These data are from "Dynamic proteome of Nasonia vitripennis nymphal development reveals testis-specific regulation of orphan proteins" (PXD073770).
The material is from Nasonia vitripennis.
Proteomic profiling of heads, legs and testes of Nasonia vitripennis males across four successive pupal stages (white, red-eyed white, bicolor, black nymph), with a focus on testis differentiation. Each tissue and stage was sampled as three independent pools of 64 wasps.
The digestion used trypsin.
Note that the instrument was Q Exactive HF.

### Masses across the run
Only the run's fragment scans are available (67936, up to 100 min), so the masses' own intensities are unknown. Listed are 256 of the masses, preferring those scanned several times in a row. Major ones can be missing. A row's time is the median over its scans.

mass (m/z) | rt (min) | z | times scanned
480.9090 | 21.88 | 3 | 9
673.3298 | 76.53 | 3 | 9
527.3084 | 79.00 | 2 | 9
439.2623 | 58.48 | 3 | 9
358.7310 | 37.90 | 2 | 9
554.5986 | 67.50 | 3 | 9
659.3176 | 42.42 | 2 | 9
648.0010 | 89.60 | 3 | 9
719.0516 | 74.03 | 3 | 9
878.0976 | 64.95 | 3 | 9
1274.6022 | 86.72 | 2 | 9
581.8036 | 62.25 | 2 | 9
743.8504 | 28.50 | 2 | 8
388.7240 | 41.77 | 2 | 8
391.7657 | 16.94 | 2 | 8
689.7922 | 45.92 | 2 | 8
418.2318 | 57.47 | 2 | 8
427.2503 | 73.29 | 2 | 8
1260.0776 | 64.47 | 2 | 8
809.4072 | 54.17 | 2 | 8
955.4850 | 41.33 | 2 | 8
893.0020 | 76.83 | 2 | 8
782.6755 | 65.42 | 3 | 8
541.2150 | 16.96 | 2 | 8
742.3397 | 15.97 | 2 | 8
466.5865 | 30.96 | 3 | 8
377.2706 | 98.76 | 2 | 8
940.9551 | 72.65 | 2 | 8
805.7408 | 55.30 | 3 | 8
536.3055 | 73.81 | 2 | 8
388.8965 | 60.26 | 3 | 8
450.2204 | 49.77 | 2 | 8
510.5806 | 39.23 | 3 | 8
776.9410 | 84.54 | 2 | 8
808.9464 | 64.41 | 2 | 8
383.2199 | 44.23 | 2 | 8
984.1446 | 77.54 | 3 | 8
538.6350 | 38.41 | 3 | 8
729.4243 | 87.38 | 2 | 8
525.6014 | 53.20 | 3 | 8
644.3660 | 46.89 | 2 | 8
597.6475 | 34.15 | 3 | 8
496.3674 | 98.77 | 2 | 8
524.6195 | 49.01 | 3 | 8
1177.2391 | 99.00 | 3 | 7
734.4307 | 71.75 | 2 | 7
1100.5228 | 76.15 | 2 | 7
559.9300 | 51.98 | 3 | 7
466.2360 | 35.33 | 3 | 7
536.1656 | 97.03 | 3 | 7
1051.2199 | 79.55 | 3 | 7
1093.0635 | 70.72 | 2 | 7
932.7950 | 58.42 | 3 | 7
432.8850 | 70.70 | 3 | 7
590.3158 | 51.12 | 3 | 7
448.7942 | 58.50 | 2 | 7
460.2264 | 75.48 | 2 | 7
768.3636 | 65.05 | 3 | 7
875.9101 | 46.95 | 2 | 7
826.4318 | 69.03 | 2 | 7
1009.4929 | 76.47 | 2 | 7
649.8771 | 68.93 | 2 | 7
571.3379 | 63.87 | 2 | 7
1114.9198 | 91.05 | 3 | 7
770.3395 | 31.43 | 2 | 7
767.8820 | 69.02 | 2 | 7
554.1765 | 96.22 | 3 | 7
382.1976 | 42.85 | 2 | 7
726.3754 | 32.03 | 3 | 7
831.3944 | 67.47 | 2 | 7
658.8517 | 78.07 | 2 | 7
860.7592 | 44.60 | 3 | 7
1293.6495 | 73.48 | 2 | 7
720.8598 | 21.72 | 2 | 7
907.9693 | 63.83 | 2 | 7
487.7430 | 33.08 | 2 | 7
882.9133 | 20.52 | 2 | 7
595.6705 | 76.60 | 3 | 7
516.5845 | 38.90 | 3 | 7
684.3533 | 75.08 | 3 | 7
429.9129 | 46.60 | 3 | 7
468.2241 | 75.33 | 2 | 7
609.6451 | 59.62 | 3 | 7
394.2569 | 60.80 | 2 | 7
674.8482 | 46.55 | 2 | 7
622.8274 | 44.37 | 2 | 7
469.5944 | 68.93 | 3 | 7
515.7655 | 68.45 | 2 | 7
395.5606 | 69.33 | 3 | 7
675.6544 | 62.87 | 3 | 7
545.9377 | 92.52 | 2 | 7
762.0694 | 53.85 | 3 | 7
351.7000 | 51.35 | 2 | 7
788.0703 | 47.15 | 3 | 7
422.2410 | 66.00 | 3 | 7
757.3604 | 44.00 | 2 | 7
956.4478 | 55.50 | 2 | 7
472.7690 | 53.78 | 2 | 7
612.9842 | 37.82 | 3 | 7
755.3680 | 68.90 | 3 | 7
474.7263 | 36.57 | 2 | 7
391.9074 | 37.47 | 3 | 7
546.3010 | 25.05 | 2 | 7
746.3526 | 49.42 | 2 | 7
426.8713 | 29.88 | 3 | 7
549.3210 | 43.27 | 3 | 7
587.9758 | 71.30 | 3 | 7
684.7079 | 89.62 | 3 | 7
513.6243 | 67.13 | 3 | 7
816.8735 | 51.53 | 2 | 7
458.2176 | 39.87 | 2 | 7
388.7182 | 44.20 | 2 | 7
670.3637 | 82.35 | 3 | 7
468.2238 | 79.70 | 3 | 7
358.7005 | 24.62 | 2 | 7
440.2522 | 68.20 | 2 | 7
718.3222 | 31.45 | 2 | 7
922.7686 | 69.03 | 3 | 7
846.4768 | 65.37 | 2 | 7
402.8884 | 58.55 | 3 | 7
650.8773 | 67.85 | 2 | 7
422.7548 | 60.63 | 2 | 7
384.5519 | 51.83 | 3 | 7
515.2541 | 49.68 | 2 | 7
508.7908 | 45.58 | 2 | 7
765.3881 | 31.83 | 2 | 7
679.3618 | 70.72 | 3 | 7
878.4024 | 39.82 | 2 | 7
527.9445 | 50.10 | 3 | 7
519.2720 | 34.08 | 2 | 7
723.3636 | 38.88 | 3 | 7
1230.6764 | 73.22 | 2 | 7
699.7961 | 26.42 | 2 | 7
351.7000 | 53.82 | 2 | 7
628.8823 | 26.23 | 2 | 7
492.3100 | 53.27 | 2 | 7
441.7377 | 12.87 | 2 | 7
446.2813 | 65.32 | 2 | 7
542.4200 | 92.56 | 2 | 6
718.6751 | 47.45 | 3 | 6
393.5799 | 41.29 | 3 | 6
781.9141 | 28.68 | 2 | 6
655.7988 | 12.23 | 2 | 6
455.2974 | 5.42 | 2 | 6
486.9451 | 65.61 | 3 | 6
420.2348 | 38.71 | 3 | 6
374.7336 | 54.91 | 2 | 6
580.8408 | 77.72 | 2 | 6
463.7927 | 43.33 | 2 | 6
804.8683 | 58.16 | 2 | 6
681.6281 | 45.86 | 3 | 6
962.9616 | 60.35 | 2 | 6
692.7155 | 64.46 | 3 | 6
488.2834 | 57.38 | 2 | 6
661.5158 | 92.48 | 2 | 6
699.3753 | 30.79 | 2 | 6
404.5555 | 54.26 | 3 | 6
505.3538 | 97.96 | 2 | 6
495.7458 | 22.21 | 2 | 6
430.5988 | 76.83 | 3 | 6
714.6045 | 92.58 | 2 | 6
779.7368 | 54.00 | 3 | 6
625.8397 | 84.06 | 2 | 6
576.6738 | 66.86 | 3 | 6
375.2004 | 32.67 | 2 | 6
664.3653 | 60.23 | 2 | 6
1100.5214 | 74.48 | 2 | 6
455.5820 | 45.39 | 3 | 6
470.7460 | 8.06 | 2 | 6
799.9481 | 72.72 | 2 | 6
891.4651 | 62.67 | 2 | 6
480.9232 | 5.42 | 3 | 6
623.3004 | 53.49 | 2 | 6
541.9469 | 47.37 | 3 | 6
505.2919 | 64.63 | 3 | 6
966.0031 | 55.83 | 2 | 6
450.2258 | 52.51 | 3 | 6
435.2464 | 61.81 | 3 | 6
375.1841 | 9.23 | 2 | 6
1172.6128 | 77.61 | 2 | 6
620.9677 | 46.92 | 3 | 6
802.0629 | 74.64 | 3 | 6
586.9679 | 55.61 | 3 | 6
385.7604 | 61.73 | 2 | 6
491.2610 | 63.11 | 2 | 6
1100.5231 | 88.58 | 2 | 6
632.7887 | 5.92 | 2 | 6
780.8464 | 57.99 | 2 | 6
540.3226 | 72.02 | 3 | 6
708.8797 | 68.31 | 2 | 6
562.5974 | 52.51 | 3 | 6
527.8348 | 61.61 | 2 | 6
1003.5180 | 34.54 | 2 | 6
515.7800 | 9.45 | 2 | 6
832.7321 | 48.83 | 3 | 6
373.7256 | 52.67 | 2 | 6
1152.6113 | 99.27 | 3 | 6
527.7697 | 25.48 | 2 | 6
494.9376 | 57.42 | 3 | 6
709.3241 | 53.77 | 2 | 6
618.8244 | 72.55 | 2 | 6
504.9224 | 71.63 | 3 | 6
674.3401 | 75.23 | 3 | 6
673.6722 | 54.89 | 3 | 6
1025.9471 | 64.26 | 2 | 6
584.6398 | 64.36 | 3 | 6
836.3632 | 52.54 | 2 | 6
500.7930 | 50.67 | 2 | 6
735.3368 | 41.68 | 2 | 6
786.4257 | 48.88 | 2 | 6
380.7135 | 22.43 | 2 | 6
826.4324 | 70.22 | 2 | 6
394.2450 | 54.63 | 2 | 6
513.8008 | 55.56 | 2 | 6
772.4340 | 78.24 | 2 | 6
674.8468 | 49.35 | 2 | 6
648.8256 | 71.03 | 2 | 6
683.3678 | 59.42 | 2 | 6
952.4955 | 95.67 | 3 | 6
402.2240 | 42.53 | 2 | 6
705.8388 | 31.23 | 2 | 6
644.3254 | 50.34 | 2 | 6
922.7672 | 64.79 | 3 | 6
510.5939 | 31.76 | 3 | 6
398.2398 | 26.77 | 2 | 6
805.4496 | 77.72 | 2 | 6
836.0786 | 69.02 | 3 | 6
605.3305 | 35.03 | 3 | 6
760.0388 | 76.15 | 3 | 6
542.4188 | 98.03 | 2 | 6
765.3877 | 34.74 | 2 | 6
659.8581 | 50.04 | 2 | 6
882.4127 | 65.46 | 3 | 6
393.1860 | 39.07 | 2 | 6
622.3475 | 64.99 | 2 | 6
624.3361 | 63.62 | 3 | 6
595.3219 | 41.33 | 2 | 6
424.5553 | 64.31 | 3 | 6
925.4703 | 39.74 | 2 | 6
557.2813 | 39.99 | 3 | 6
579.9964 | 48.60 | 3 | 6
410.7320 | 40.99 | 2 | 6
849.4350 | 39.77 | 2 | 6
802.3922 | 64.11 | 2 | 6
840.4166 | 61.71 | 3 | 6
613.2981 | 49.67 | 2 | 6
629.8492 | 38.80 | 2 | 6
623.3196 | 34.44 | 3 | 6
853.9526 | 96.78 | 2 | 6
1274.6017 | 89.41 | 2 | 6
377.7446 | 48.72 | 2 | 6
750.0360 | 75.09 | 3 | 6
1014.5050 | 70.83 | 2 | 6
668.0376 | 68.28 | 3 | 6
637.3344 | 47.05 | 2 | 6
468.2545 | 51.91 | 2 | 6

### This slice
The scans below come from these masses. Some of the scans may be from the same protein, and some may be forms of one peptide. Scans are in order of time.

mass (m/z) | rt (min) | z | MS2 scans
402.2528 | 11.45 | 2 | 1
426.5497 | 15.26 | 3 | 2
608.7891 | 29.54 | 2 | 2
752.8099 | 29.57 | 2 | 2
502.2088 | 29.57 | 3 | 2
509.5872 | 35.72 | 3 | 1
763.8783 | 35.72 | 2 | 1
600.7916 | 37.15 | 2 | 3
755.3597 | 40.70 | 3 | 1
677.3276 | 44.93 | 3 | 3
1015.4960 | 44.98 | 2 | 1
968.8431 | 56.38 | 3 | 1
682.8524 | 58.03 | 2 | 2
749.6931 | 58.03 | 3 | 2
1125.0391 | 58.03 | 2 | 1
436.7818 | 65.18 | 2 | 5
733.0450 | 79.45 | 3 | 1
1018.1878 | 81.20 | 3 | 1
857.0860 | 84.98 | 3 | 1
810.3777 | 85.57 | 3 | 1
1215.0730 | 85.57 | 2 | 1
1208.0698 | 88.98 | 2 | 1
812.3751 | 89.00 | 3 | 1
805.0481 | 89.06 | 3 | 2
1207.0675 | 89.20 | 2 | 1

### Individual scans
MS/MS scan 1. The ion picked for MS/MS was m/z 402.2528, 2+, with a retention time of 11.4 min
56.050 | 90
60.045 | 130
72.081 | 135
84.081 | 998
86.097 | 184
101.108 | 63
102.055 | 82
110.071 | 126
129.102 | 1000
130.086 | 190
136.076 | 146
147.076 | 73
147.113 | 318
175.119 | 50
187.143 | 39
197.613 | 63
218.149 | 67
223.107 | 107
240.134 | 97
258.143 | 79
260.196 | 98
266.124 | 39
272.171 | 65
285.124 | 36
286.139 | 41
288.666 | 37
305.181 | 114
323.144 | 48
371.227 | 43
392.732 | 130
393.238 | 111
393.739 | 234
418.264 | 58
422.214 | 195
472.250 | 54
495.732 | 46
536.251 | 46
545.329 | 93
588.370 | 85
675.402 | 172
Interpreted peaks:
129.10	y1-H2O
84.08	K-NH3 immonium
147.11	y1
393.74	precursor-NH3++
130.09	y1-NH3
86.10	L/I immonium
675.40	y7
60.05	S immonium
305.18	y3
240.13	internal SGI-H2O
588.37	y6
258.14	internal SGI
218.15	y2
101.11	a1
418.26	y4
371.23	internal SGII
Best candidate: KSGIISAK
Conf.: very high, 98%

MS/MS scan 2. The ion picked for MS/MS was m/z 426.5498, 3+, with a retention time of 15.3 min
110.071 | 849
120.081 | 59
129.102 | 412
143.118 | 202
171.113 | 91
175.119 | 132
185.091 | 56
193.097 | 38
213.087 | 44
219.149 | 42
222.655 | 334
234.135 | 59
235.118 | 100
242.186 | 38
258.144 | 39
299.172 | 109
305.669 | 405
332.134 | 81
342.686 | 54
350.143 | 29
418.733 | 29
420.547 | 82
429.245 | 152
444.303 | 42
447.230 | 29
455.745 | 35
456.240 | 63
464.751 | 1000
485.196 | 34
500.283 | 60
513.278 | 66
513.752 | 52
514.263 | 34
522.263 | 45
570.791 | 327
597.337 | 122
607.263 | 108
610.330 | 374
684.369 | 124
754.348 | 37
Interpreted peaks:
464.75	y8++
110.07	H immonium
222.66	y3++
570.79	y10++
175.12	y1
235.12	b2
420.55	precursor-H2O+++
332.13	b3-H2O
456.24	y8-NH3++
185.09	internal PD-CO
513.75	y9-NH3++
522.26	y9++
213.09	internal PD
444.30	y3
455.75	y8-H2O++
485.20	internal PNASD
350.14	b3
Best candidate: HPDPNASDLRR
Conf.: very high, 99%

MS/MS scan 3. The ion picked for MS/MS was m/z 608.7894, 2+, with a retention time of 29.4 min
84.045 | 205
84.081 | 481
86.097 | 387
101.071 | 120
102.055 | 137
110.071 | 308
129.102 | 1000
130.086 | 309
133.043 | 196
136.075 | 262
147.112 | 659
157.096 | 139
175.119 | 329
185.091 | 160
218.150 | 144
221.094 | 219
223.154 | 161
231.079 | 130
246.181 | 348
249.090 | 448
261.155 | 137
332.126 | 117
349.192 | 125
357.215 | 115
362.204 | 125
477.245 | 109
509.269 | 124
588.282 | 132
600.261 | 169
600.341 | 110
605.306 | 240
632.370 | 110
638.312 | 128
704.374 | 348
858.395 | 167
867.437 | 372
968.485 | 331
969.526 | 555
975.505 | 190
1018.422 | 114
Interpreted peaks:
129.10	y1-H2O
147.11	y1
84.08	K-NH3 immonium
249.09	b2
867.44	y7
704.37	y6
968.49	y8
130.09	y1-NH3
136.08	Y immonium
605.31	y5
221.09	a2
84.05	Q-NH3 immonium
185.09	b2-CH4SO
218.15	y2
588.28	y5-NH3
231.08	b2-H2O
349.19	y3
101.07	Q immonium
332.13	b3-H2O
477.25	y4
Best candidate: M[+15.9949]TTYVQQMAK
Conf.: very high, 99%
Apparently also in the isolation window: QAC[+57.0215]GYEFTNK, 2+, precursor 609.27. Ions: y2 261.16, y3 362.20, y4 509.27, y5 638.31, y7 858.40, y8 1018.42

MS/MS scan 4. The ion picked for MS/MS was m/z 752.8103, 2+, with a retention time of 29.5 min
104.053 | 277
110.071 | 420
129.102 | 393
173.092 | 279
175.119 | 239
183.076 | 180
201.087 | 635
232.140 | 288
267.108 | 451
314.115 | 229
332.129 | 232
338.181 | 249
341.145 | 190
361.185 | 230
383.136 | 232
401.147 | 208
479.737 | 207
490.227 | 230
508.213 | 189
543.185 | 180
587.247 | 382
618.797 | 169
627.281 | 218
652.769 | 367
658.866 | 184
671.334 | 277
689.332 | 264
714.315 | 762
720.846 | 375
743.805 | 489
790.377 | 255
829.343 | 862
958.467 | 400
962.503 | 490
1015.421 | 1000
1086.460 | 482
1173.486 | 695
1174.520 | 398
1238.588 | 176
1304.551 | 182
Interpreted peaks:
1015.42	y8
829.34	y7
714.32	y6
1173.49	y10
201.09	b2
743.81	precursor-H2O++
1086.46	y9
267.11	internal HE
110.07	H immonium
587.25	y10++
652.77	y11++
232.14	y2
173.09	a2
104.05	M immonium
175.12	y1
332.13	b3
490.23	y4
361.19	y3
314.12	b3-H2O
627.28	y5
401.15	b4-H2O
508.21	y8++
183.08	b2-H2O
Best candidate: EAMSAWDSHEEGR
Conf.: very high, 99%

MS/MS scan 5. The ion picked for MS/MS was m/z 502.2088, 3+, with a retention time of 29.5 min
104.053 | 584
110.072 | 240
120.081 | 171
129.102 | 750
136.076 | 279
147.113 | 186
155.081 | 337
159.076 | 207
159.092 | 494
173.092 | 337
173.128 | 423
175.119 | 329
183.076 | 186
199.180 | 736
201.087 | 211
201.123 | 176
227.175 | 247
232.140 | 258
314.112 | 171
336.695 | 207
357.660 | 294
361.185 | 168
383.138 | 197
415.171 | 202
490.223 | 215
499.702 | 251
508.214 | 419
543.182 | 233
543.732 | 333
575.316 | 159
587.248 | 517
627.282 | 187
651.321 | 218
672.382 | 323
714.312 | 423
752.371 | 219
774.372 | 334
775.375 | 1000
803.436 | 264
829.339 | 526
Same neutral mass as scan 4, in a different charge state and at about the same time. The peaks in common include scan 4's y2, y3, y4, y5, y6, y7, y8++ and y10++.
Interpreted peaks:
104.05	M immonium
829.34	y7
587.25	y10++
159.09	W immonium
714.31	y6
508.21	y8++
173.09	a2
543.73	y9++
175.12	y1
357.66	y6++
232.14	y2
499.70	y8-NH3++
110.07	H immonium
490.22	y4
201.09	b2
159.08	internal SA
415.17	y7++
627.28	y5
183.08	b2-H2O
314.11	b3-H2O
361.19	y3
Best candidate: EAMSAWDSHEEGR
Conf.: very high, 99%

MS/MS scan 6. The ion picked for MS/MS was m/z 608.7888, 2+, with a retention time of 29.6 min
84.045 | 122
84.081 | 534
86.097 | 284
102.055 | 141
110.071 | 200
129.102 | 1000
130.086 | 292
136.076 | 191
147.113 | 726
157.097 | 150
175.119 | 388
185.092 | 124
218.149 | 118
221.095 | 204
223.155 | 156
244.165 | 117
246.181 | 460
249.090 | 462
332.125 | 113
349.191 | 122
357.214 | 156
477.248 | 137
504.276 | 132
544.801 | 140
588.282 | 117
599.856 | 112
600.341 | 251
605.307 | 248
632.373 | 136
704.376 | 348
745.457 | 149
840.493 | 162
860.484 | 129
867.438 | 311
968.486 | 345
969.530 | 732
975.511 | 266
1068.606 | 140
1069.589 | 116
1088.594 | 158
The same precursor as scan 3 and at about the same time. The peaks in common include that scan's y1, y2, y3, y4, y5, y6, y7 and y8.
Interpreted peaks:
129.10	y1-H2O
147.11	y1
84.08	K-NH3 immonium
249.09	b2
704.38	y6
968.49	y8
867.44	y7
130.09	y1-NH3
605.31	y5
221.10	a2
136.08	Y immonium
477.25	y4
185.09	b2-CH4SO
349.19	y3
84.05	Q-NH3 immonium
218.15	y2
588.28	y5-NH3
332.13	b3-H2O
Best candidate: M[+15.9949]TTYVQQMAK
Conf.: very high, 99%

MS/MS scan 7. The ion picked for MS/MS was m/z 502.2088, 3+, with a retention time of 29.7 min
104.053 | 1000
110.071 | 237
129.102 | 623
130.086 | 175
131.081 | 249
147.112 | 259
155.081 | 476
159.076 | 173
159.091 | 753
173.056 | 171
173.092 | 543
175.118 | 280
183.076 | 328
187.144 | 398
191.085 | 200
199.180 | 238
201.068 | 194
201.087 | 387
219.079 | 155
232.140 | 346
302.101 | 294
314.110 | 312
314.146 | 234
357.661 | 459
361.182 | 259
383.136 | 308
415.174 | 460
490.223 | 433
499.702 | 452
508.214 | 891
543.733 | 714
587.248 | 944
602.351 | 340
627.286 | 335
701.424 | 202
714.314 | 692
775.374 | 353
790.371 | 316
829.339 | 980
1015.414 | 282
The same precursor as scan 5 and at about the same time. The peaks in common include scan 5's y5, y6, y6++, y7, y7++, y8++, y9++ and y10++.
Interpreted peaks:
104.05	M immonium
829.34	y7
587.25	y10++
508.21	y8++
159.09	W immonium
543.73	y9++
714.31	y6
173.09	a2
415.17	y7++
357.66	y6++
499.70	y8-NH3++
490.22	y4
201.09	b2
232.14	y2
627.29	y5
183.08	b2-H2O
1015.41	y8
175.12	y1
361.18	y3
131.08	internal SA-CO
110.07	H immonium
314.15	y5++
191.09	internal MS-CO
201.07	internal MS-H2O
159.08	internal SA
219.08	internal MS
Best candidate: EAMSAWDSHEEGR
Conf.: very high, 99%

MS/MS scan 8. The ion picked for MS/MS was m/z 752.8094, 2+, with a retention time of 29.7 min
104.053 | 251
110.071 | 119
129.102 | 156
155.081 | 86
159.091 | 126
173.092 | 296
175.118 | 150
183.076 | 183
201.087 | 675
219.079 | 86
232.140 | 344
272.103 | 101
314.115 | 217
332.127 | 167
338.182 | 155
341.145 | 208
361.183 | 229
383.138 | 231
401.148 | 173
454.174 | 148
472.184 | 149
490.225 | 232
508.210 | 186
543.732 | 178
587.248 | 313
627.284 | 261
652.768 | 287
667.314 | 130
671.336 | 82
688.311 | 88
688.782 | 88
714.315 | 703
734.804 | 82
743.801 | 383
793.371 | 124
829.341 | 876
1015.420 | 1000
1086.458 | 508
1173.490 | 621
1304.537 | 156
The same neutral mass as scan 5, in a different charge state and at about the same time. The peaks in common include that scan's y2, y3, y4, y5, y6, y7, y9++ and y10++.
Interpreted peaks:
1015.42	y8
829.34	y7
714.32	y6
201.09	b2
1173.49	y10
1086.46	y9
743.80	precursor-H2O++
232.14	y2
587.25	y10++
173.09	a2
652.77	y11++
627.28	y5
104.05	M immonium
490.23	y4
361.18	y3
314.12	b3-H2O
183.08	b2-H2O
543.73	y9++
401.15	b4-H2O
332.13	b3
1304.54	y11
175.12	y1
472.18	b5-H2O
159.09	W immonium
110.07	H immonium
219.08	internal MS
Best candidate: EAMSAWDSHEEGR
Conf.: very high, 99%

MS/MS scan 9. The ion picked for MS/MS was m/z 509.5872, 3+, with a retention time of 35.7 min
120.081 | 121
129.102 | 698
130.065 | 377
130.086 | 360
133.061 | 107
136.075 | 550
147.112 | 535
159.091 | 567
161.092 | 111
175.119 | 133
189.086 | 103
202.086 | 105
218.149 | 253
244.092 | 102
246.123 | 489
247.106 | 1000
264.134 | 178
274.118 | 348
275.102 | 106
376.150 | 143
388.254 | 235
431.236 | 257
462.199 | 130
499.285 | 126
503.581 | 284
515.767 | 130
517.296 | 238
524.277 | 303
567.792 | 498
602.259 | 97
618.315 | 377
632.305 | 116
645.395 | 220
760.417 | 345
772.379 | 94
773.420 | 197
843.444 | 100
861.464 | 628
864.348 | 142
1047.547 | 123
Interpreted peaks:
129.10	y1-H2O
861.46	y8
159.09	W immonium
136.08	Y immonium
147.11	y1
567.79	y10++
618.32	y11++
130.09	y1-NH3
274.12	b2-H2O
760.42	y7
524.28	y9++
503.58	precursor-H2O+++
431.24	y8++
218.15	y2
517.30	y5
388.25	y4
645.40	y6
264.13	a2
376.15	b3-NH3
864.35	b7-H2O
515.77	y9-NH3++
462.20	b4-H2O
499.29	y5-H2O
1047.55	y9
161.09	internal TS-CO
275.10	b2-NH3
189.09	internal TS
Best candidate: QYTSWTDKEGLAK
Conf.: very high, 99%

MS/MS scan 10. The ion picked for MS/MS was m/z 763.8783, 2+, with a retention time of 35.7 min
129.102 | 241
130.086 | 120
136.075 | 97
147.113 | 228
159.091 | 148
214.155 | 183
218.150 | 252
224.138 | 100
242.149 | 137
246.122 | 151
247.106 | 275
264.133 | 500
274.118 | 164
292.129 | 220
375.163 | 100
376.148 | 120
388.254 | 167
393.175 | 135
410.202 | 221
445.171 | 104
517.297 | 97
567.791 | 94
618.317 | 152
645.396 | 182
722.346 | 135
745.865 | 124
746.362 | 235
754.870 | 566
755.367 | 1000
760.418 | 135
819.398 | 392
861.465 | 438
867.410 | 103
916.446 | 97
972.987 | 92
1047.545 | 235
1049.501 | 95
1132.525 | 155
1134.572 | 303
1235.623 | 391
The same neutral mass as scan 9, at another charge and at about the same time. Recurring here: scan 9's y4, y5, y6, y7, y8, y9, y10++ and y11++.
Interpreted peaks:
755.37	precursor-NH3++
754.87	precursor-H2O++
264.13	a2
861.47	y8
1235.62	y11
1134.57	y10
218.15	y2
129.10	y1-H2O
1047.55	y9
147.11	y1
292.13	b2
645.40	y6
388.25	y4
274.12	b2-H2O
618.32	y11++
159.09	W immonium
242.15	internal GLA
760.42	y7
393.18	b3
130.09	y1-NH3
376.15	b3-NH3
375.16	b3-H2O
136.08	Y immonium
517.30	y5
567.79	y10++
Best candidate: QYTSWTDKEGLAK
Conf.: very high, 99%

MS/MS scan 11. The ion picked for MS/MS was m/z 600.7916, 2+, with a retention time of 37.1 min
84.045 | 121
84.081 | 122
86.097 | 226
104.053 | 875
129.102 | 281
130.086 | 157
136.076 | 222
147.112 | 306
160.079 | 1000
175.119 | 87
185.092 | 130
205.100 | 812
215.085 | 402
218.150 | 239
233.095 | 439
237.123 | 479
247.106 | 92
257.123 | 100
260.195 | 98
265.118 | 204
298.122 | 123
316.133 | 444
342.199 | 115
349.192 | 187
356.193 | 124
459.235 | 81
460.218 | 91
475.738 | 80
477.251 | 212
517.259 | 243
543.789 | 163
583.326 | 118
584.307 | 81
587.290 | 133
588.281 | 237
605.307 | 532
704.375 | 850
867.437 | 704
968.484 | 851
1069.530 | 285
Compared with scan 6, this peptide measures about 15.99 Da lighter. Shared peaks include scan 6's y1, y2, y3, y4, y5, y6, y7 and y8. Shifted by that mass: scan 6's b2 to 233.10.
Interpreted peaks:
104.05	M immonium
968.48	y8
704.38	y6
205.10	a2
867.44	y7
605.31	y5
237.12	internal TY-CO
316.13	b3-H2O
233.10	b2
215.09	b2-H2O
147.11	y1
1069.53	y9
129.10	y1-H2O
218.15	y2
588.28	y5-NH3
136.08	Y immonium
477.25	y4
265.12	internal TY
349.19	y3
130.09	y1-NH3
356.19	internal VQQ
84.08	K-NH3 immonium
84.05	Q-NH3 immonium
257.12	internal QQ
247.11	internal TY-H2O
460.22	y4-NH3
459.24	y4-H2O
475.74	y8-H2O++
Best candidate: MTTYVQQMAK
Conf.: very high, 99%

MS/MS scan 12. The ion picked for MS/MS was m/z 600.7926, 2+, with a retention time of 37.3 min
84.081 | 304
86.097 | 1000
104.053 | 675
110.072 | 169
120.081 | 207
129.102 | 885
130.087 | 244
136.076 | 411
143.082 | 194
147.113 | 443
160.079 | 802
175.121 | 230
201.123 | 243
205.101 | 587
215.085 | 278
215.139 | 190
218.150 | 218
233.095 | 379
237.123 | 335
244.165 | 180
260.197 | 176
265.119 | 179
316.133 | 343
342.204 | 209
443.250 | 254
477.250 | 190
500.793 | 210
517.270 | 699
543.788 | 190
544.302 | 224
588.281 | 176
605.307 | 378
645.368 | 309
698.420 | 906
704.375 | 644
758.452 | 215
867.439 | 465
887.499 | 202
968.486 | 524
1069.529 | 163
The same precursor as scan 11 and at about the same time. Recurring here: scan 11's y1, y2, y4, y5, y6, y7, y8 and y9.
Interpreted peaks:
129.10	y1-H2O
104.05	M immonium
704.38	y6
205.10	a2
968.49	y8
867.44	y7
147.11	y1
136.08	Y immonium
233.10	b2
605.31	y5
316.13	b3-H2O
237.12	internal TY-CO
84.08	K-NH3 immonium
215.09	b2-H2O
130.09	y1-NH3
201.12	y2-NH3
218.15	y2
477.25	y4
265.12	internal TY
588.28	y5-NH3
1069.53	y9
Best candidate: MTTYVQQMAK
Conf.: very high, 99%
Apparently also in the isolation window: LSIEIKPSTGR, 2+, precursor 600.85. Ions: y1 175.12, b4 443.25, y5 517.27, y6 645.37, y7 758.45, y8 887.50

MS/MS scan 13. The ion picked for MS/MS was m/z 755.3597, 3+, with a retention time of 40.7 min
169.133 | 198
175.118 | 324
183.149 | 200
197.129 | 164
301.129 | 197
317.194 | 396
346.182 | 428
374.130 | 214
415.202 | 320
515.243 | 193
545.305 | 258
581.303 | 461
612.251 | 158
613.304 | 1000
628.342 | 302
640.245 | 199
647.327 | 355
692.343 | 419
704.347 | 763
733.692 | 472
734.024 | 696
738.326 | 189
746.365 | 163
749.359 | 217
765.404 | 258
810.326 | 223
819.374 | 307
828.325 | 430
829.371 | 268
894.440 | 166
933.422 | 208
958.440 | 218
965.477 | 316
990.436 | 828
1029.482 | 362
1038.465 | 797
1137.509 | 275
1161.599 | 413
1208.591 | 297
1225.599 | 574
Interpreted peaks:
613.30	y11++
1038.47	b9
734.02	precursor-CH4SO+++ iso1
1225.60	y11
733.69	precursor-CH4SO+++
581.30	y11-CH4SO++
828.33	b7
692.34	y6
1161.60	y11-CH4SO
317.19	y3
1029.48	y9
175.12	y1
415.20	y7++
965.48	y9-CH4SO
628.34	y6-CH4SO
765.40	y7-CH4SO
545.31	y5
810.33	b7-H2O
958.44	y8
640.25	b5
169.13	internal PV-CO
515.24	y9++
894.44	y8-CH4SO
197.13	internal PV
Best candidate: LDNC[+57.0215]HSTPIPVAEHM[+15.9949]LDAAR via the M+1 peak
Conf.: very high, 99%

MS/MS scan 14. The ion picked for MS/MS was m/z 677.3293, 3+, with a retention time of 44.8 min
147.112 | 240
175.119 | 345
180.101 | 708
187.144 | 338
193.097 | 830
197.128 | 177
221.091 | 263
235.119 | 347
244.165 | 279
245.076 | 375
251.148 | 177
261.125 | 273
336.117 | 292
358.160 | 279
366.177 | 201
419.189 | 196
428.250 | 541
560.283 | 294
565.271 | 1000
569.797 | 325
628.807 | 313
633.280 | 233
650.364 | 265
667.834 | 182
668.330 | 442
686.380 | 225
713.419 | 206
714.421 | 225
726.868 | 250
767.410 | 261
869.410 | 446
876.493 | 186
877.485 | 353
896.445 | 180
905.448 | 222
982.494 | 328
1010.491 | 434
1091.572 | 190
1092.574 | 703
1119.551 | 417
Interpreted peaks:
193.10	a2
869.41	y7
668.33	y11-H2O++
1119.55	y9
175.12	y1
982.49	y8
628.81	y10++
560.28	y9++
336.12	b3
358.16	internal DEL
221.09	b2
726.87	y12++
633.28	y5
905.45	y15++
419.19	y3
896.45	y15-H2O++
Best candidate: GYDELVPHHIHVVDEDR
Conf.: very high, 99%

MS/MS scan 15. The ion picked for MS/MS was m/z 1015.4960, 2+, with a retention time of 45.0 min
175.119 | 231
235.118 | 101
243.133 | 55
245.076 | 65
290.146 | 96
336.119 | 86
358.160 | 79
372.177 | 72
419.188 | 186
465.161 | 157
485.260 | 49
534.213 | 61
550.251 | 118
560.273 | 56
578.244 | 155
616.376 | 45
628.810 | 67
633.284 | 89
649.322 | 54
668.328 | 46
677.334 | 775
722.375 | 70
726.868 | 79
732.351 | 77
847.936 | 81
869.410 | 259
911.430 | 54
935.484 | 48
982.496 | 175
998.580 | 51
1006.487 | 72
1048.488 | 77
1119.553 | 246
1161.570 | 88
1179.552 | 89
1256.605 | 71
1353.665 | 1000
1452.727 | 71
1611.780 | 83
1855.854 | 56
Same neutral mass as scan 14, at another charge and at about the same time. Shared peaks include scan 14's y3, y5, y7, y8, y9, y9++, y10++ and y12++.
Interpreted peaks:
1353.67	y11
677.33	y11++
869.41	y7
1119.55	y9
175.12	y1
419.19	y3
982.50	y8
465.16	b4
578.24	b5
550.25	a5
235.12	internal PH
290.15	y2
633.28	y5
1161.57	b10
336.12	b3
1611.78	b14
847.94	y14++
358.16	internal DEL
726.87	y12++
732.35	y6
1048.49	b9
372.18	internal PHH
1006.49	precursor-H2O++
1256.61	y10
1452.73	y12
628.81	y10++
245.08	internal DE
534.21	y4
1855.85	b16
560.27	y9++
243.13	internal EL
911.43	b8
485.26	internal PHHI
668.33	y11-H2O++
Best candidate: GYDELVPHHIHVVDEDR
Conf.: high, 90%

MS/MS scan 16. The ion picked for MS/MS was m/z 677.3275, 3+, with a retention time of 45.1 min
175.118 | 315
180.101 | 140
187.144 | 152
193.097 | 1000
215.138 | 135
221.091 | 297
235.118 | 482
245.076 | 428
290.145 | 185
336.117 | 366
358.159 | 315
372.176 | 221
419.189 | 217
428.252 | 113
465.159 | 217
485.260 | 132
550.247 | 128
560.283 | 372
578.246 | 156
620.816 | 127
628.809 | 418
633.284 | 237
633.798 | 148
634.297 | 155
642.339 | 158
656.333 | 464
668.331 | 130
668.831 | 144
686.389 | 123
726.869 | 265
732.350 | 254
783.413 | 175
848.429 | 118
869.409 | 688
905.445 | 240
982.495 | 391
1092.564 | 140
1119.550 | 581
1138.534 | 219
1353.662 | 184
Same precursor as scan 14 and at about the same time. Recurring here: scan 14's y5, y7, y8, y9, y9++, y10++, y12++ and y15++.
Interpreted peaks:
193.10	a2
869.41	y7
1119.55	y9
235.12	internal PH
245.08	internal DE
628.81	y10++
982.50	y8
560.28	y9++
336.12	b3
175.12	y1
358.16	internal DEL
221.09	b2
726.87	y12++
732.35	y6
905.45	y15++
633.28	y5
372.18	internal PHH
419.19	y3
465.16	b4
290.15	y2
1353.66	y11
783.41	y13++
578.25	b5
668.83	y11-H2O++ iso1
485.26	internal PHHI
668.33	y11-H2O++
550.25	a5
Best candidate: GYDELVPHHIHVVDEDR
Conf.: very high, 99%

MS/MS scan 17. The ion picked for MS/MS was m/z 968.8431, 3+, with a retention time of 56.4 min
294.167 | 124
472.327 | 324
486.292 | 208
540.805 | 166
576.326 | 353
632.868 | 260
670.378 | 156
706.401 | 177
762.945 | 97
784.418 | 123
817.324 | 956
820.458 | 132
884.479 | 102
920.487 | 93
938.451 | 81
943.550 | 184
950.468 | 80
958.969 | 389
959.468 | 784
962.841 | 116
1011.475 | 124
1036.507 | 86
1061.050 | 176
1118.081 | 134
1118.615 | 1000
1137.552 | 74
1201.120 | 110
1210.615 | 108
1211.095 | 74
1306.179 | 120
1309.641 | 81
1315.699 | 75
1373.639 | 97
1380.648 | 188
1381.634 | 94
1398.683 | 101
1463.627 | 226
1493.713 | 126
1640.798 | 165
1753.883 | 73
Interpreted peaks:
576.33	b11++
632.87	b12++
486.29	y4
1380.65	y12
943.55	b9
706.40	b13++
1061.05	b19++
540.81	b10++
1640.80	y14
670.38	y6
1118.08	b20++
820.46	b15++
1493.71	y13
294.17	b2
784.42	y7
1306.18	y24++
962.84	precursor-H2O+++
1201.12	y22++
884.48	b16++
762.95	b14++
1036.51	y9
1137.55	y10
1753.88	y15
Best candidate: HRPLAPSIAHALFLDQTHDNPSPIEK
Conf.: very high, 99%
Apparently also in the isolation window: RPSSNC[+57.0215]DPYAVTDALIR, 2+, precursor 967.97. Ions: y4 472.33, b7 817.32, y10 1118.62, b13 1463.63

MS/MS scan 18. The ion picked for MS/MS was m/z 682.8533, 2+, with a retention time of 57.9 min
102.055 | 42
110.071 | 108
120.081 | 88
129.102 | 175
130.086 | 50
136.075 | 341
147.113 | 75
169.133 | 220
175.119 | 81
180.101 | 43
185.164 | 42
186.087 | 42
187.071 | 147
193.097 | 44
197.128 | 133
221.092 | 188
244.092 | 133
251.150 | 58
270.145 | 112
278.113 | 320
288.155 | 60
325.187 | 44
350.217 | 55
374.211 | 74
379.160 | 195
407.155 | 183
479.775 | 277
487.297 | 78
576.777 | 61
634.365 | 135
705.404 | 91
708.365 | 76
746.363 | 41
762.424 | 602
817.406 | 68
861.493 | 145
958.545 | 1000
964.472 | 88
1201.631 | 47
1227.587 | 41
Interpreted peaks:
958.55	y9
762.42	y7
136.08	Y immonium
278.11	b3
479.78	y9++
169.13	internal PV-CO
379.16	a4
221.09	b2
407.16	b4
187.07	internal GE
861.49	y8
634.37	y5
244.09	internal GGE
197.13	internal PV
705.40	y6
120.08	F immonium
175.12	y1
487.30	y4
374.21	y3
1201.63	y12
325.19	internal PVGA
193.10	a2
102.06	E immonium
Best candidate: YGGEPVGAFIQAR
Conf.: very high, 99%

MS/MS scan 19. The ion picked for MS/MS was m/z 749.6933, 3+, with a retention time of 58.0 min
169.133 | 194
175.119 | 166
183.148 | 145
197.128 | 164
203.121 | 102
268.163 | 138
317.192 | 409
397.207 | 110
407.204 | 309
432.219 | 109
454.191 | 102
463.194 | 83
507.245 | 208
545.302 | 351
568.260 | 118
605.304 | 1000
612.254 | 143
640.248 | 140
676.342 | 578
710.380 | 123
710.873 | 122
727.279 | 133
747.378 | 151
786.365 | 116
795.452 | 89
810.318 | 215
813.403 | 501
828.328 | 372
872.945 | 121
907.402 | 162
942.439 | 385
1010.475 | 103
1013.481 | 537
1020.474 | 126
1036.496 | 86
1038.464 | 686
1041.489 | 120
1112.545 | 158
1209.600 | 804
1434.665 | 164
Interpreted peaks:
605.30	y11++
1209.60	y11
1038.46	b9
676.34	y6
1013.48	y9
813.40	y7
317.19	y3
942.44	y8
828.33	b7
545.30	y5
407.20	y7++
810.32	b7-H2O
507.25	y9++
169.13	internal PV-CO
175.12	y1
197.13	internal PV
1434.67	b13
1112.55	y10
612.25	a5
640.25	b5
268.16	internal PVA
727.28	b6
872.95	y16++
568.26	b10++
786.37	b14++
397.21	internal PVAE
432.22	y4
1010.48	a9
454.19	b8-H2O++
463.19	b8++
Best candidate: LDNC[+57.0215]HSTPIPVAEHMLDAAR
Conf.: very high, 99%

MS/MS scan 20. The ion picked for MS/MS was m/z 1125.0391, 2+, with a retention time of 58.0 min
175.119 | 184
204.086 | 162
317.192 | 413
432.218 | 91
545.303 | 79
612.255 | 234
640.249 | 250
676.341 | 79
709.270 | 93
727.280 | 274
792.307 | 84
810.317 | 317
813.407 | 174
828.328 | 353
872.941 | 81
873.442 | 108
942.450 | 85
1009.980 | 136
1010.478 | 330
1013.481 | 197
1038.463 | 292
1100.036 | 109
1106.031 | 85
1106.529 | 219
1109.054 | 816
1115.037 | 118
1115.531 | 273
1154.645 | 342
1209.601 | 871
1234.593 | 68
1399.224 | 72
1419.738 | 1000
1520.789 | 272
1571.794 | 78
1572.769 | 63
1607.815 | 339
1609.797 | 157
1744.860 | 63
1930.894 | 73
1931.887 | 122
Interpreted peaks:
1419.74	y13
1209.60	y11
317.19	y3
828.33	b7
1607.82	y15
1010.48	y18++ iso1
810.32	b7-H2O
1038.46	b9
727.28	b6
1115.53	precursor-H2O++ iso1
1520.79	y14
640.25	b5
612.26	a5
1013.48	y9
175.12	y1
813.41	y7
1009.98	y18++
1115.04	precursor-H2O++
873.44	y16++ iso1
709.27	b6-H2O
432.22	y4
942.45	y8
872.94	y16++
676.34	y6
545.30	y5
1234.59	b11
1744.86	y16
Best candidate: LDNC[+57.0215]HSTPIPVAEHMLDAAR via the M+2 peak
Conf.: very high, 99%

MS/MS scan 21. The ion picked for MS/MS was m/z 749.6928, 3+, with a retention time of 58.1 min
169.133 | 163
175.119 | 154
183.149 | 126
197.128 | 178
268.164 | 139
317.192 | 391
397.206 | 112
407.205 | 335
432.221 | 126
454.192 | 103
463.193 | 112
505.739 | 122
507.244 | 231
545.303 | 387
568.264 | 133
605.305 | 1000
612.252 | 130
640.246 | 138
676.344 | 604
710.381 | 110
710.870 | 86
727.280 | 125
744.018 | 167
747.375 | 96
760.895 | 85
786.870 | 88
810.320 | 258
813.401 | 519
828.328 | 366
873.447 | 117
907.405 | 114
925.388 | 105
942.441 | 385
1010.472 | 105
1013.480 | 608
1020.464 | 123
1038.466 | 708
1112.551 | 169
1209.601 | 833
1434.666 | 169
Same precursor as scan 19 and at about the same time. Recurring here: scan 19's y7, y7++, y8, y9, y9++, y10, y11 and y11++.
Interpreted peaks:
605.31	y11++
1209.60	y11
1038.47	b9
1013.48	y9
676.34	y6
813.40	y7
317.19	y3
545.30	y5
942.44	y8
828.33	b7
407.21	y7++
810.32	b7-H2O
507.24	y9++
197.13	internal PV
1434.67	b13
1112.55	y10
744.02	precursor-NH3+++
169.13	internal PV-CO
175.12	y1
268.16	internal PVA
640.25	b5
568.26	b10++
612.25	a5
432.22	y4
727.28	b6
1020.46	b9-H2O
397.21	internal PVAE
463.19	b8++
1010.47	a9
925.39	b8
454.19	b8-H2O++
760.90	y14++
Best candidate: LDNC[+57.0215]HSTPIPVAEHMLDAAR
Conf.: very high, 99%

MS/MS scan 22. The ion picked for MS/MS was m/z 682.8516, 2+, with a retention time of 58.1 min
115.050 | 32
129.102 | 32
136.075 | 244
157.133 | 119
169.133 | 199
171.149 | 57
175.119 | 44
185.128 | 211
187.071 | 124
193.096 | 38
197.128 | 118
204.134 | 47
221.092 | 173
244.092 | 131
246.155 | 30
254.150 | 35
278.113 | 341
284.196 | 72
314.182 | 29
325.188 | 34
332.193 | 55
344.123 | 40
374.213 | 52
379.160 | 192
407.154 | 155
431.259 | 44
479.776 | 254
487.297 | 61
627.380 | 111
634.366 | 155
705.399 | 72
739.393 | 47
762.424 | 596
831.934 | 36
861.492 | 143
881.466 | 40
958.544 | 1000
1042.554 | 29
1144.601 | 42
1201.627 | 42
Same precursor as scan 18 and at about the same time. Recurring here: scan 18's y4, y5, y6, y7, y8, y9, y9++ and y12.
Interpreted peaks:
958.54	y9
762.42	y7
278.11	b3
479.78	y9++
136.08	Y immonium
169.13	internal PV-CO
379.16	a4
221.09	b2
407.15	b4
634.37	y5
861.49	y8
244.09	internal GGE
187.07	internal GE
197.13	internal PV
705.40	y6
487.30	y4
374.21	y3
175.12	y1
1144.60	y11
1201.63	y12
193.10	a2
254.15	internal PVG
325.19	internal PVGA
115.05	internal GG
246.16	y2
Best candidate: YGGEPVGAFIQAR
Conf.: very high, 99%
Apparently also in the isolation window: LAVVANPSHLEAVDPVVQGK, 3+, precursor 681.71. Ions: b2 185.13, y2 204.13, b3 284.20, y3 332.19, y4 431.26, y6 627.38

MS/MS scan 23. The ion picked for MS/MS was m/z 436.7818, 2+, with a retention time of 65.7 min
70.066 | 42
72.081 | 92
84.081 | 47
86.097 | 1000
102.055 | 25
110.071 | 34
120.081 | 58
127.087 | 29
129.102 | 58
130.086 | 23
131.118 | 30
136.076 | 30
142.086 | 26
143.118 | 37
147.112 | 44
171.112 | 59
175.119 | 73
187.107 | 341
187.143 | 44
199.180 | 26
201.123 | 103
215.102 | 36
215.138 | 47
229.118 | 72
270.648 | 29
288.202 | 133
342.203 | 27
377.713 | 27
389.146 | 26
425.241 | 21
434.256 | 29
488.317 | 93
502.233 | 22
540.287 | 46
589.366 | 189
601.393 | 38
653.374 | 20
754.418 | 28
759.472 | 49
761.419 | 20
Interpreted peaks:
86.10	L/I immonium
589.37	y5
288.20	y2
201.12	internal SL
488.32	y4
175.12	y1
171.11	b2
759.47	y7
215.14	internal IT
187.14	internal IT-CO
143.12	a2
Best candidate: LGITSLIR
Conf.: very high, 99%

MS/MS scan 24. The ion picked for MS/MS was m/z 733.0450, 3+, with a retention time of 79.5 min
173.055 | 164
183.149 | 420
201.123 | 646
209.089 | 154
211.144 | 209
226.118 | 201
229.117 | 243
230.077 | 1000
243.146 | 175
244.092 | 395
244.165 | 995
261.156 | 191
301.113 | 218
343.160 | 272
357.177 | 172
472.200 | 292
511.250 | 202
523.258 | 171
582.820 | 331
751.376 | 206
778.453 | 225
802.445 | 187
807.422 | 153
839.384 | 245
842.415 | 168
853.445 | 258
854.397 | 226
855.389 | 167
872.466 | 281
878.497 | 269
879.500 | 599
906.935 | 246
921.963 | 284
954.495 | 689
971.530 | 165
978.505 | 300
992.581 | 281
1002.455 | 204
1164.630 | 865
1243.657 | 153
Interpreted peaks:
954.50	b8-NH3
872.47	b7
839.38	y7
971.53	b8
Best candidate: QVRPDLYVAAELFTNSDQK via the M+3 peak
Conf.: low, 50%

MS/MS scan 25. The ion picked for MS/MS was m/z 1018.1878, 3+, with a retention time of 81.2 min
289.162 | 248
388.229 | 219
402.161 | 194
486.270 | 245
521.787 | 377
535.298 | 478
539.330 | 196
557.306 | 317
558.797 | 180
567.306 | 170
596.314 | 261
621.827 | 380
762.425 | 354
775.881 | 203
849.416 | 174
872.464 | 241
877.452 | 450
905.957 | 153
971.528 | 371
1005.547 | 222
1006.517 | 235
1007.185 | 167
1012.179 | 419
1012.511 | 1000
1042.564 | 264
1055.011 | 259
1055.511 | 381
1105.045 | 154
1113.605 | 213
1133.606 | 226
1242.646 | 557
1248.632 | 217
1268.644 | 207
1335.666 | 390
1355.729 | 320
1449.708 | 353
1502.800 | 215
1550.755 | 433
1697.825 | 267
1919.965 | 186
Interpreted peaks:
1012.51	precursor-NH3+++
1242.65	b11
535.30	y4
877.45	y7
1550.76	y13
1012.18	precursor-H2O+++
1335.67	y11
621.83	b11++
521.79	b9++
971.53	b8
762.43	y6
1449.71	y12
1355.73	b12
557.31	b10++
1697.83	y14
1042.56	b9
596.31	b5
289.16	y2
486.27	b8++
872.46	b7
1133.61	y9
1005.55	y8
388.23	y3
1248.63	y10
1502.80	b13
1113.61	b10
775.88	y13++
1919.97	b17
558.80	y9-NH3++
849.42	y14++
567.31	y9++
905.96	y15++
Best candidate: QVRPDLYVAAELFTNSDQKDNIFVNR
Conf.: very high, 99%

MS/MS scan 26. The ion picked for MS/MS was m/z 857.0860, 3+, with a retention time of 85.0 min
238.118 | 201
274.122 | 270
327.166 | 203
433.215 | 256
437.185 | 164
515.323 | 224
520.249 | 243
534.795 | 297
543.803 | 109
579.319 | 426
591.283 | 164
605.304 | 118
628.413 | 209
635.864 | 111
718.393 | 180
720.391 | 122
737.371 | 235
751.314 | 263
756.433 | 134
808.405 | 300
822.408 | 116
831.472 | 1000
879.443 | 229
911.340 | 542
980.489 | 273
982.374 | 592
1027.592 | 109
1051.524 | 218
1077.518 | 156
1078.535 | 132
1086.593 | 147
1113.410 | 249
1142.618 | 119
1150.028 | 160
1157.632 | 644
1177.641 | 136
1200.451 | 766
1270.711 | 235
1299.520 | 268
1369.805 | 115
Interpreted peaks:
831.47	b7
1200.45	y11
1157.63	b11
982.37	y9
911.34	y8
579.32	b11++
534.80	b10-H2O++
1299.52	y12
751.31	y7
433.22	y4
1113.41	y10
520.25	y5
1270.71	b12
327.17	internal PSAA
718.39	b6
591.28	y6
1086.59	b10
720.39	b14-NH3++
605.30	b5
635.86	b12++
543.80	b10++
Best candidate: RSVFDLLPSAALVSMAC[+57.0215]C[+57.0215]ASGSNR
Conf.: very high, 99%

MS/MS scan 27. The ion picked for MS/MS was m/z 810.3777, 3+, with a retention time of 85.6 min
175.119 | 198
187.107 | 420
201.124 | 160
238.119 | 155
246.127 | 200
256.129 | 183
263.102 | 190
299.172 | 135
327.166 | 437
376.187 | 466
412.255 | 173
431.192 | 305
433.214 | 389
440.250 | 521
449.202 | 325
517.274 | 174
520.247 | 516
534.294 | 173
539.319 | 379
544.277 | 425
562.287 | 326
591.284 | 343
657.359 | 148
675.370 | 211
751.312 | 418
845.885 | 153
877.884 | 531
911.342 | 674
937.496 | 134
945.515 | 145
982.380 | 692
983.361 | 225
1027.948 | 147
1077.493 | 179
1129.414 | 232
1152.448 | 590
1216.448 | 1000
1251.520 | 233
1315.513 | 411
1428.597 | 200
Relative to scan 26, the neutral mass is about 140.12 Da lighter. Shared peaks include that scan's y4, y5, y6, y7, y8 and y9.
Interpreted peaks:
1216.45	y11
982.38	y9
911.34	y8
1152.45	y11-CH4SO
877.88	y17++
440.25	internal PSAAL
520.25	y5
376.19	internal FDL
327.17	internal PSAA
544.28	b5-H2O
187.11	b2
751.31	y7
1315.51	y12
433.21	y4
539.32	internal PSAALV
591.28	y6
562.29	b5
449.20	b4
431.19	b4-H2O
1251.52	y12-CH4SO
1129.41	y10
675.37	b6
1428.60	y13
175.12	y1
263.10	internal FD
256.13	internal PSA
534.29	a5
238.12	internal PSA-H2O
845.89	y17-CH4SO++
657.36	b6-H2O
Best candidate: SVFDLLPSAALVSM[+15.9949]AC[+57.0215]C[+57.0215]ASGSNR
Conf.: very high, 99%

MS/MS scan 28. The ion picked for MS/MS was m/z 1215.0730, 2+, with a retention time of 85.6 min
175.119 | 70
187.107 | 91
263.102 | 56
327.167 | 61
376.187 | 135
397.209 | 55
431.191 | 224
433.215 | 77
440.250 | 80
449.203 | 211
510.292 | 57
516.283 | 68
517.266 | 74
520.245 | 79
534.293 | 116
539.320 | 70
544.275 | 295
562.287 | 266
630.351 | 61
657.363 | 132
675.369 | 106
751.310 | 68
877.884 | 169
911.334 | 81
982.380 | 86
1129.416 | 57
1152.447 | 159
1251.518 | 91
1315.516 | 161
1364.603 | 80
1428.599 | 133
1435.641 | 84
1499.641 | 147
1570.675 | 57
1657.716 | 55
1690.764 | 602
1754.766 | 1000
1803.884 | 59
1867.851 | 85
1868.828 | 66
Same neutral mass as scan 27, in a different charge state and at about the same time. Recurring here: scan 27's y5, y7, y8, y9, y10, y12, y13 and y17++.
Interpreted peaks:
1754.77	y17
1690.76	y17-CH4SO
544.28	b5-H2O
562.29	b5
431.19	b4-H2O
449.20	b4
877.88	y17++
1315.52	y12
1152.45	y11-CH4SO
1499.64	y14
376.19	internal FDL
1428.60	y13
657.36	b6-H2O
534.29	a5
675.37	b6
1251.52	y12-CH4SO
187.11	b2
982.38	y9
1867.85	y18
1435.64	y14-CH4SO
911.33	y8
440.25	internal PSAAL
1364.60	y13-CH4SO
520.25	y5
433.22	y4
539.32	internal PSAALV
175.12	y1
751.31	y7
327.17	internal PSAA
1129.42	y10
1570.68	y15
263.10	internal FD
1657.72	y16
Best candidate: SVFDLLPSAALVSM[+15.9949]AC[+57.0215]C[+57.0215]ASGSNR
Conf.: high, 90%

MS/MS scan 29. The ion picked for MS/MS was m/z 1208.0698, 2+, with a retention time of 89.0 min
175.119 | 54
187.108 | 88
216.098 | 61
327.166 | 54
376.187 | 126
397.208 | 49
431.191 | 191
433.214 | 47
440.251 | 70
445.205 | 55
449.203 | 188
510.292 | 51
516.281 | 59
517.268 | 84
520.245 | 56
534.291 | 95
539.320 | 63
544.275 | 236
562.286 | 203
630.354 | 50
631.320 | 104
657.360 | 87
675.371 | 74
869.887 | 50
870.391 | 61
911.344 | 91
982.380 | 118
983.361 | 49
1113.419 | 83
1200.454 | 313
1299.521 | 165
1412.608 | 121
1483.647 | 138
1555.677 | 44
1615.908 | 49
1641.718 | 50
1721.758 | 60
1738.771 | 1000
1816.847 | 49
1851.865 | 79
Interpreted peaks:
1738.77	y17
1200.45	y11
544.28	b5-H2O
562.29	b5
431.19	b4-H2O
449.20	b4
1299.52	y12
1483.65	y14
376.19	internal FDL
1412.61	y13
982.38	y9
534.29	a5
911.34	y8
187.11	b2
657.36	b6-H2O
1113.42	y10
1851.87	y18
675.37	b6
440.25	internal PSAAL
539.32	internal PSAALV
870.39	y17++ iso1
216.10	internal ASG
520.25	y5
327.17	internal PSAA
175.12	y1
1641.72	y16
869.89	y17++
433.21	y4
Best candidate: SVFDLLPSAALVSMAC[+57.0215]C[+57.0215]ASGSNR via the M+2 peak
Conf.: very high, 99%

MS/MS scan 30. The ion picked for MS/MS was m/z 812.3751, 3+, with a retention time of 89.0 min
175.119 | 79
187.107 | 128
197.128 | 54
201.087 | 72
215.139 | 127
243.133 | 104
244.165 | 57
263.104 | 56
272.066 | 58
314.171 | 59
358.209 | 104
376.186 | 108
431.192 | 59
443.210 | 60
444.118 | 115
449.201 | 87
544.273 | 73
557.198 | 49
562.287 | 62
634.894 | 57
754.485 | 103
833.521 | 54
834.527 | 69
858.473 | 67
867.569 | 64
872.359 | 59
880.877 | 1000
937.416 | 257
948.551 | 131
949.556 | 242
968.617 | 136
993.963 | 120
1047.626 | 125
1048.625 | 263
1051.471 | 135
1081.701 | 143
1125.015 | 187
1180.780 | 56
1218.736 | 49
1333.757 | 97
Interpreted peaks: no assignments
Best candidate: none found

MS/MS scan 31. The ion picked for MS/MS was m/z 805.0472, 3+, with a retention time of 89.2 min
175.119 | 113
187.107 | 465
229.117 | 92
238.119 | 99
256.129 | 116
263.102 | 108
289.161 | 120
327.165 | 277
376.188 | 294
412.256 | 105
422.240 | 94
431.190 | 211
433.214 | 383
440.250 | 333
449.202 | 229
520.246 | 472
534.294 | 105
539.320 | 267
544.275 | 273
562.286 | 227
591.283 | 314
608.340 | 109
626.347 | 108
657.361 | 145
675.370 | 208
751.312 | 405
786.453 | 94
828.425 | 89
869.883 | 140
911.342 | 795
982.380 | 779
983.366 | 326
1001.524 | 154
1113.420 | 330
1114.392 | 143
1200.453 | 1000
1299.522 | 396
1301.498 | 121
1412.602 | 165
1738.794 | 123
Against scan 27, the neutral mass is about 15.99 Da lighter. Recurring here: that scan's b6, y1, y4, y5, y6, y7, y8 and y9. Moved by the same mass, divided by the ion's charge: that scan's y10 to 1113.42, y11 to 1200.45, y12 to 1299.52, y13 to 1412.60, y17++ to 869.88.
Interpreted peaks:
1200.45	y11
911.34	y8
982.38	y9
520.25	y5
187.11	b2
751.31	y7
1299.52	y12
433.21	y4
440.25	internal PSAAL
1113.42	y10
591.28	y6
376.19	internal FDL
327.17	internal PSAA
544.28	b5-H2O
539.32	internal PSAALV
449.20	b4
562.29	b5
431.19	b4-H2O
675.37	b6
1412.60	y13
1001.52	b10
657.36	b6-H2O
869.88	y17++
289.16	y2
256.13	internal PSA
175.12	y1
263.10	internal FD
534.29	a5
238.12	internal PSA-H2O
229.12	internal DL
Best candidate: SVFDLLPSAALVSMAC[+57.0215]C[+57.0215]ASGSNR
Conf.: very high, 99%

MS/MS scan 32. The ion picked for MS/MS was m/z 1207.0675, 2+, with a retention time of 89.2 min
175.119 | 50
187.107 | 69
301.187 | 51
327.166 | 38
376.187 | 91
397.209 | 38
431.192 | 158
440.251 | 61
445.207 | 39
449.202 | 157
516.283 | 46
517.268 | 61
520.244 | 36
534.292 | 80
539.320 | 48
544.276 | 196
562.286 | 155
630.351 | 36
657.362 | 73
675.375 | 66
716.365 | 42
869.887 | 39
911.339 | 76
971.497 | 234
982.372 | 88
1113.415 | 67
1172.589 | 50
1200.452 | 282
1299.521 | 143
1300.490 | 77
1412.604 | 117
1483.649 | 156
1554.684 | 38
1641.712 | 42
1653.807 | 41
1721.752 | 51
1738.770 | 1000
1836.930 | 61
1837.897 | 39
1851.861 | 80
The same neutral mass as scan 31, at another charge and at about the same time. The peaks in common include that scan's y5, y8, y9, y10, y11, y12, y13 and y17++.
Interpreted peaks:
1738.77	y17
1200.45	y11
544.28	b5-H2O
431.19	b4-H2O
449.20	b4
1483.65	y14
562.29	b5
1299.52	y12
1412.60	y13
376.19	y3
982.37	y9
534.29	a5
1851.86	y18
911.34	y8
657.36	b6-H2O
187.11	b2
1113.42	y10
675.38	b6
440.25	internal PSAAL
1721.75	y17-NH3
175.12	y1
539.32	internal PSAALV
1641.71	y16
869.89	y17++
327.17	internal PSAA
1554.68	y15
520.24	y5
Best candidate: SVFDLLPSAALVSMAC[+57.0215]C[+57.0215]ASGSNR
Conf.: very high, 99%

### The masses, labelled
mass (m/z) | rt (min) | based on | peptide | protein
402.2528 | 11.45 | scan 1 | KSGIISAK | Glycogen debranching enzyme (A0A7M7IZC2)
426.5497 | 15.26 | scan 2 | HPDPNASDLRR | Glycogen debranching enzyme (A0A7M7IZC2)
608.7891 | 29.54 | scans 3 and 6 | M[+15.9949]TTYVQQMAK | Glycogen debranching enzyme (A0A7M7IZC2)
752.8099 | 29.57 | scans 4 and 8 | EAMSAWDSHEEGR | Glycogen debranching enzyme (A0A7M7IZC2)
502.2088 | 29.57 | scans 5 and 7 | EAMSAWDSHEEGR | Glycogen debranching enzyme (A0A7M7IZC2)
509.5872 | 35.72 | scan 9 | QYTSWTDKEGLAK | Glycogen debranching enzyme (A0A7M7IZC2)
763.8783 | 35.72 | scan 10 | QYTSWTDKEGLAK | Glycogen debranching enzyme (A0A7M7IZC2)
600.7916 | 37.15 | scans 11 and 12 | MTTYVQQMAK | Glycogen debranching enzyme (A0A7M7IZC2)
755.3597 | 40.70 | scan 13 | LDNC[+57.0215]HSTPIPVAEHM[+15.9949]LDAAR via the M+1 peak | Glycogen debranching enzyme (A0A7M7IZC2)
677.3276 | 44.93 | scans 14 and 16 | GYDELVPHHIHVVDEDR | Glycogen debranching enzyme (A0A7M7IZC2)
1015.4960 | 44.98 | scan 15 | GYDELVPHHIHVVDEDR | Glycogen debranching enzyme (A0A7M7IZC2)
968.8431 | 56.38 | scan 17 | HRPLAPSIAHALFLDQTHDNPSPIEK | Glycogen debranching enzyme (A0A7M7IZC2)
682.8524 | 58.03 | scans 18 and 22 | YGGEPVGAFIQAR | Glycogen debranching enzyme (A0A7M7IZC2)
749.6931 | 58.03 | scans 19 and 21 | LDNC[+57.0215]HSTPIPVAEHMLDAAR | Glycogen debranching enzyme (A0A7M7IZC2)
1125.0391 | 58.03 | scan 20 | LDNC[+57.0215]HSTPIPVAEHMLDAAR via the M+2 peak | Glycogen debranching enzyme (A0A7M7IZC2)
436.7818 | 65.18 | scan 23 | LGITSLIR | Glycogen debranching enzyme (A0A7M7IZC2)
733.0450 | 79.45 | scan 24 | QVRPDLYVAAELFTNSDQK via the M+3 peak (uncertain) | Glycogen debranching enzyme (A0A7M7IZC2), if the peptide is right
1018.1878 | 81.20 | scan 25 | QVRPDLYVAAELFTNSDQKDNIFVNR | Glycogen debranching enzyme (A0A7M7IZC2)
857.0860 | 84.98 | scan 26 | RSVFDLLPSAALVSMAC[+57.0215]C[+57.0215]ASGSNR | Glycogen debranching enzyme (A0A7M7IZC2)
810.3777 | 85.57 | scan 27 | SVFDLLPSAALVSM[+15.9949]AC[+57.0215]C[+57.0215]ASGSNR | Glycogen debranching enzyme (A0A7M7IZC2)
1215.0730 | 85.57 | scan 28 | SVFDLLPSAALVSM[+15.9949]AC[+57.0215]C[+57.0215]ASGSNR | Glycogen debranching enzyme (A0A7M7IZC2)
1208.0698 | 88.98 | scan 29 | SVFDLLPSAALVSMAC[+57.0215]C[+57.0215]ASGSNR via the M+2 peak | Glycogen debranching enzyme (A0A7M7IZC2)
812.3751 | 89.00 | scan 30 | not assigned | -
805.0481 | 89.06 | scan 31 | SVFDLLPSAALVSMAC[+57.0215]C[+57.0215]ASGSNR | Glycogen debranching enzyme (A0A7M7IZC2)
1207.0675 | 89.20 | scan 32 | SVFDLLPSAALVSMAC[+57.0215]C[+57.0215]ASGSNR | Glycogen debranching enzyme (A0A7M7IZC2)

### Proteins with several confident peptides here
- Scans 1, 2, 3, 4, 5, 6, 7, 8, 9, 10, 11, 12, 13, 14, 15, 16, 17, 18, 19, 20, 21, 22, 23, 25, 26, 27, 28, 29, 31 and 32: 13 peptides of Glycogen debranching enzyme (A0A7M7IZC2). These scans cover residues 583-592, 599-665, 670-762, 771-778 and 829-839 of its 1622 residues. Scan 24 may belong here too.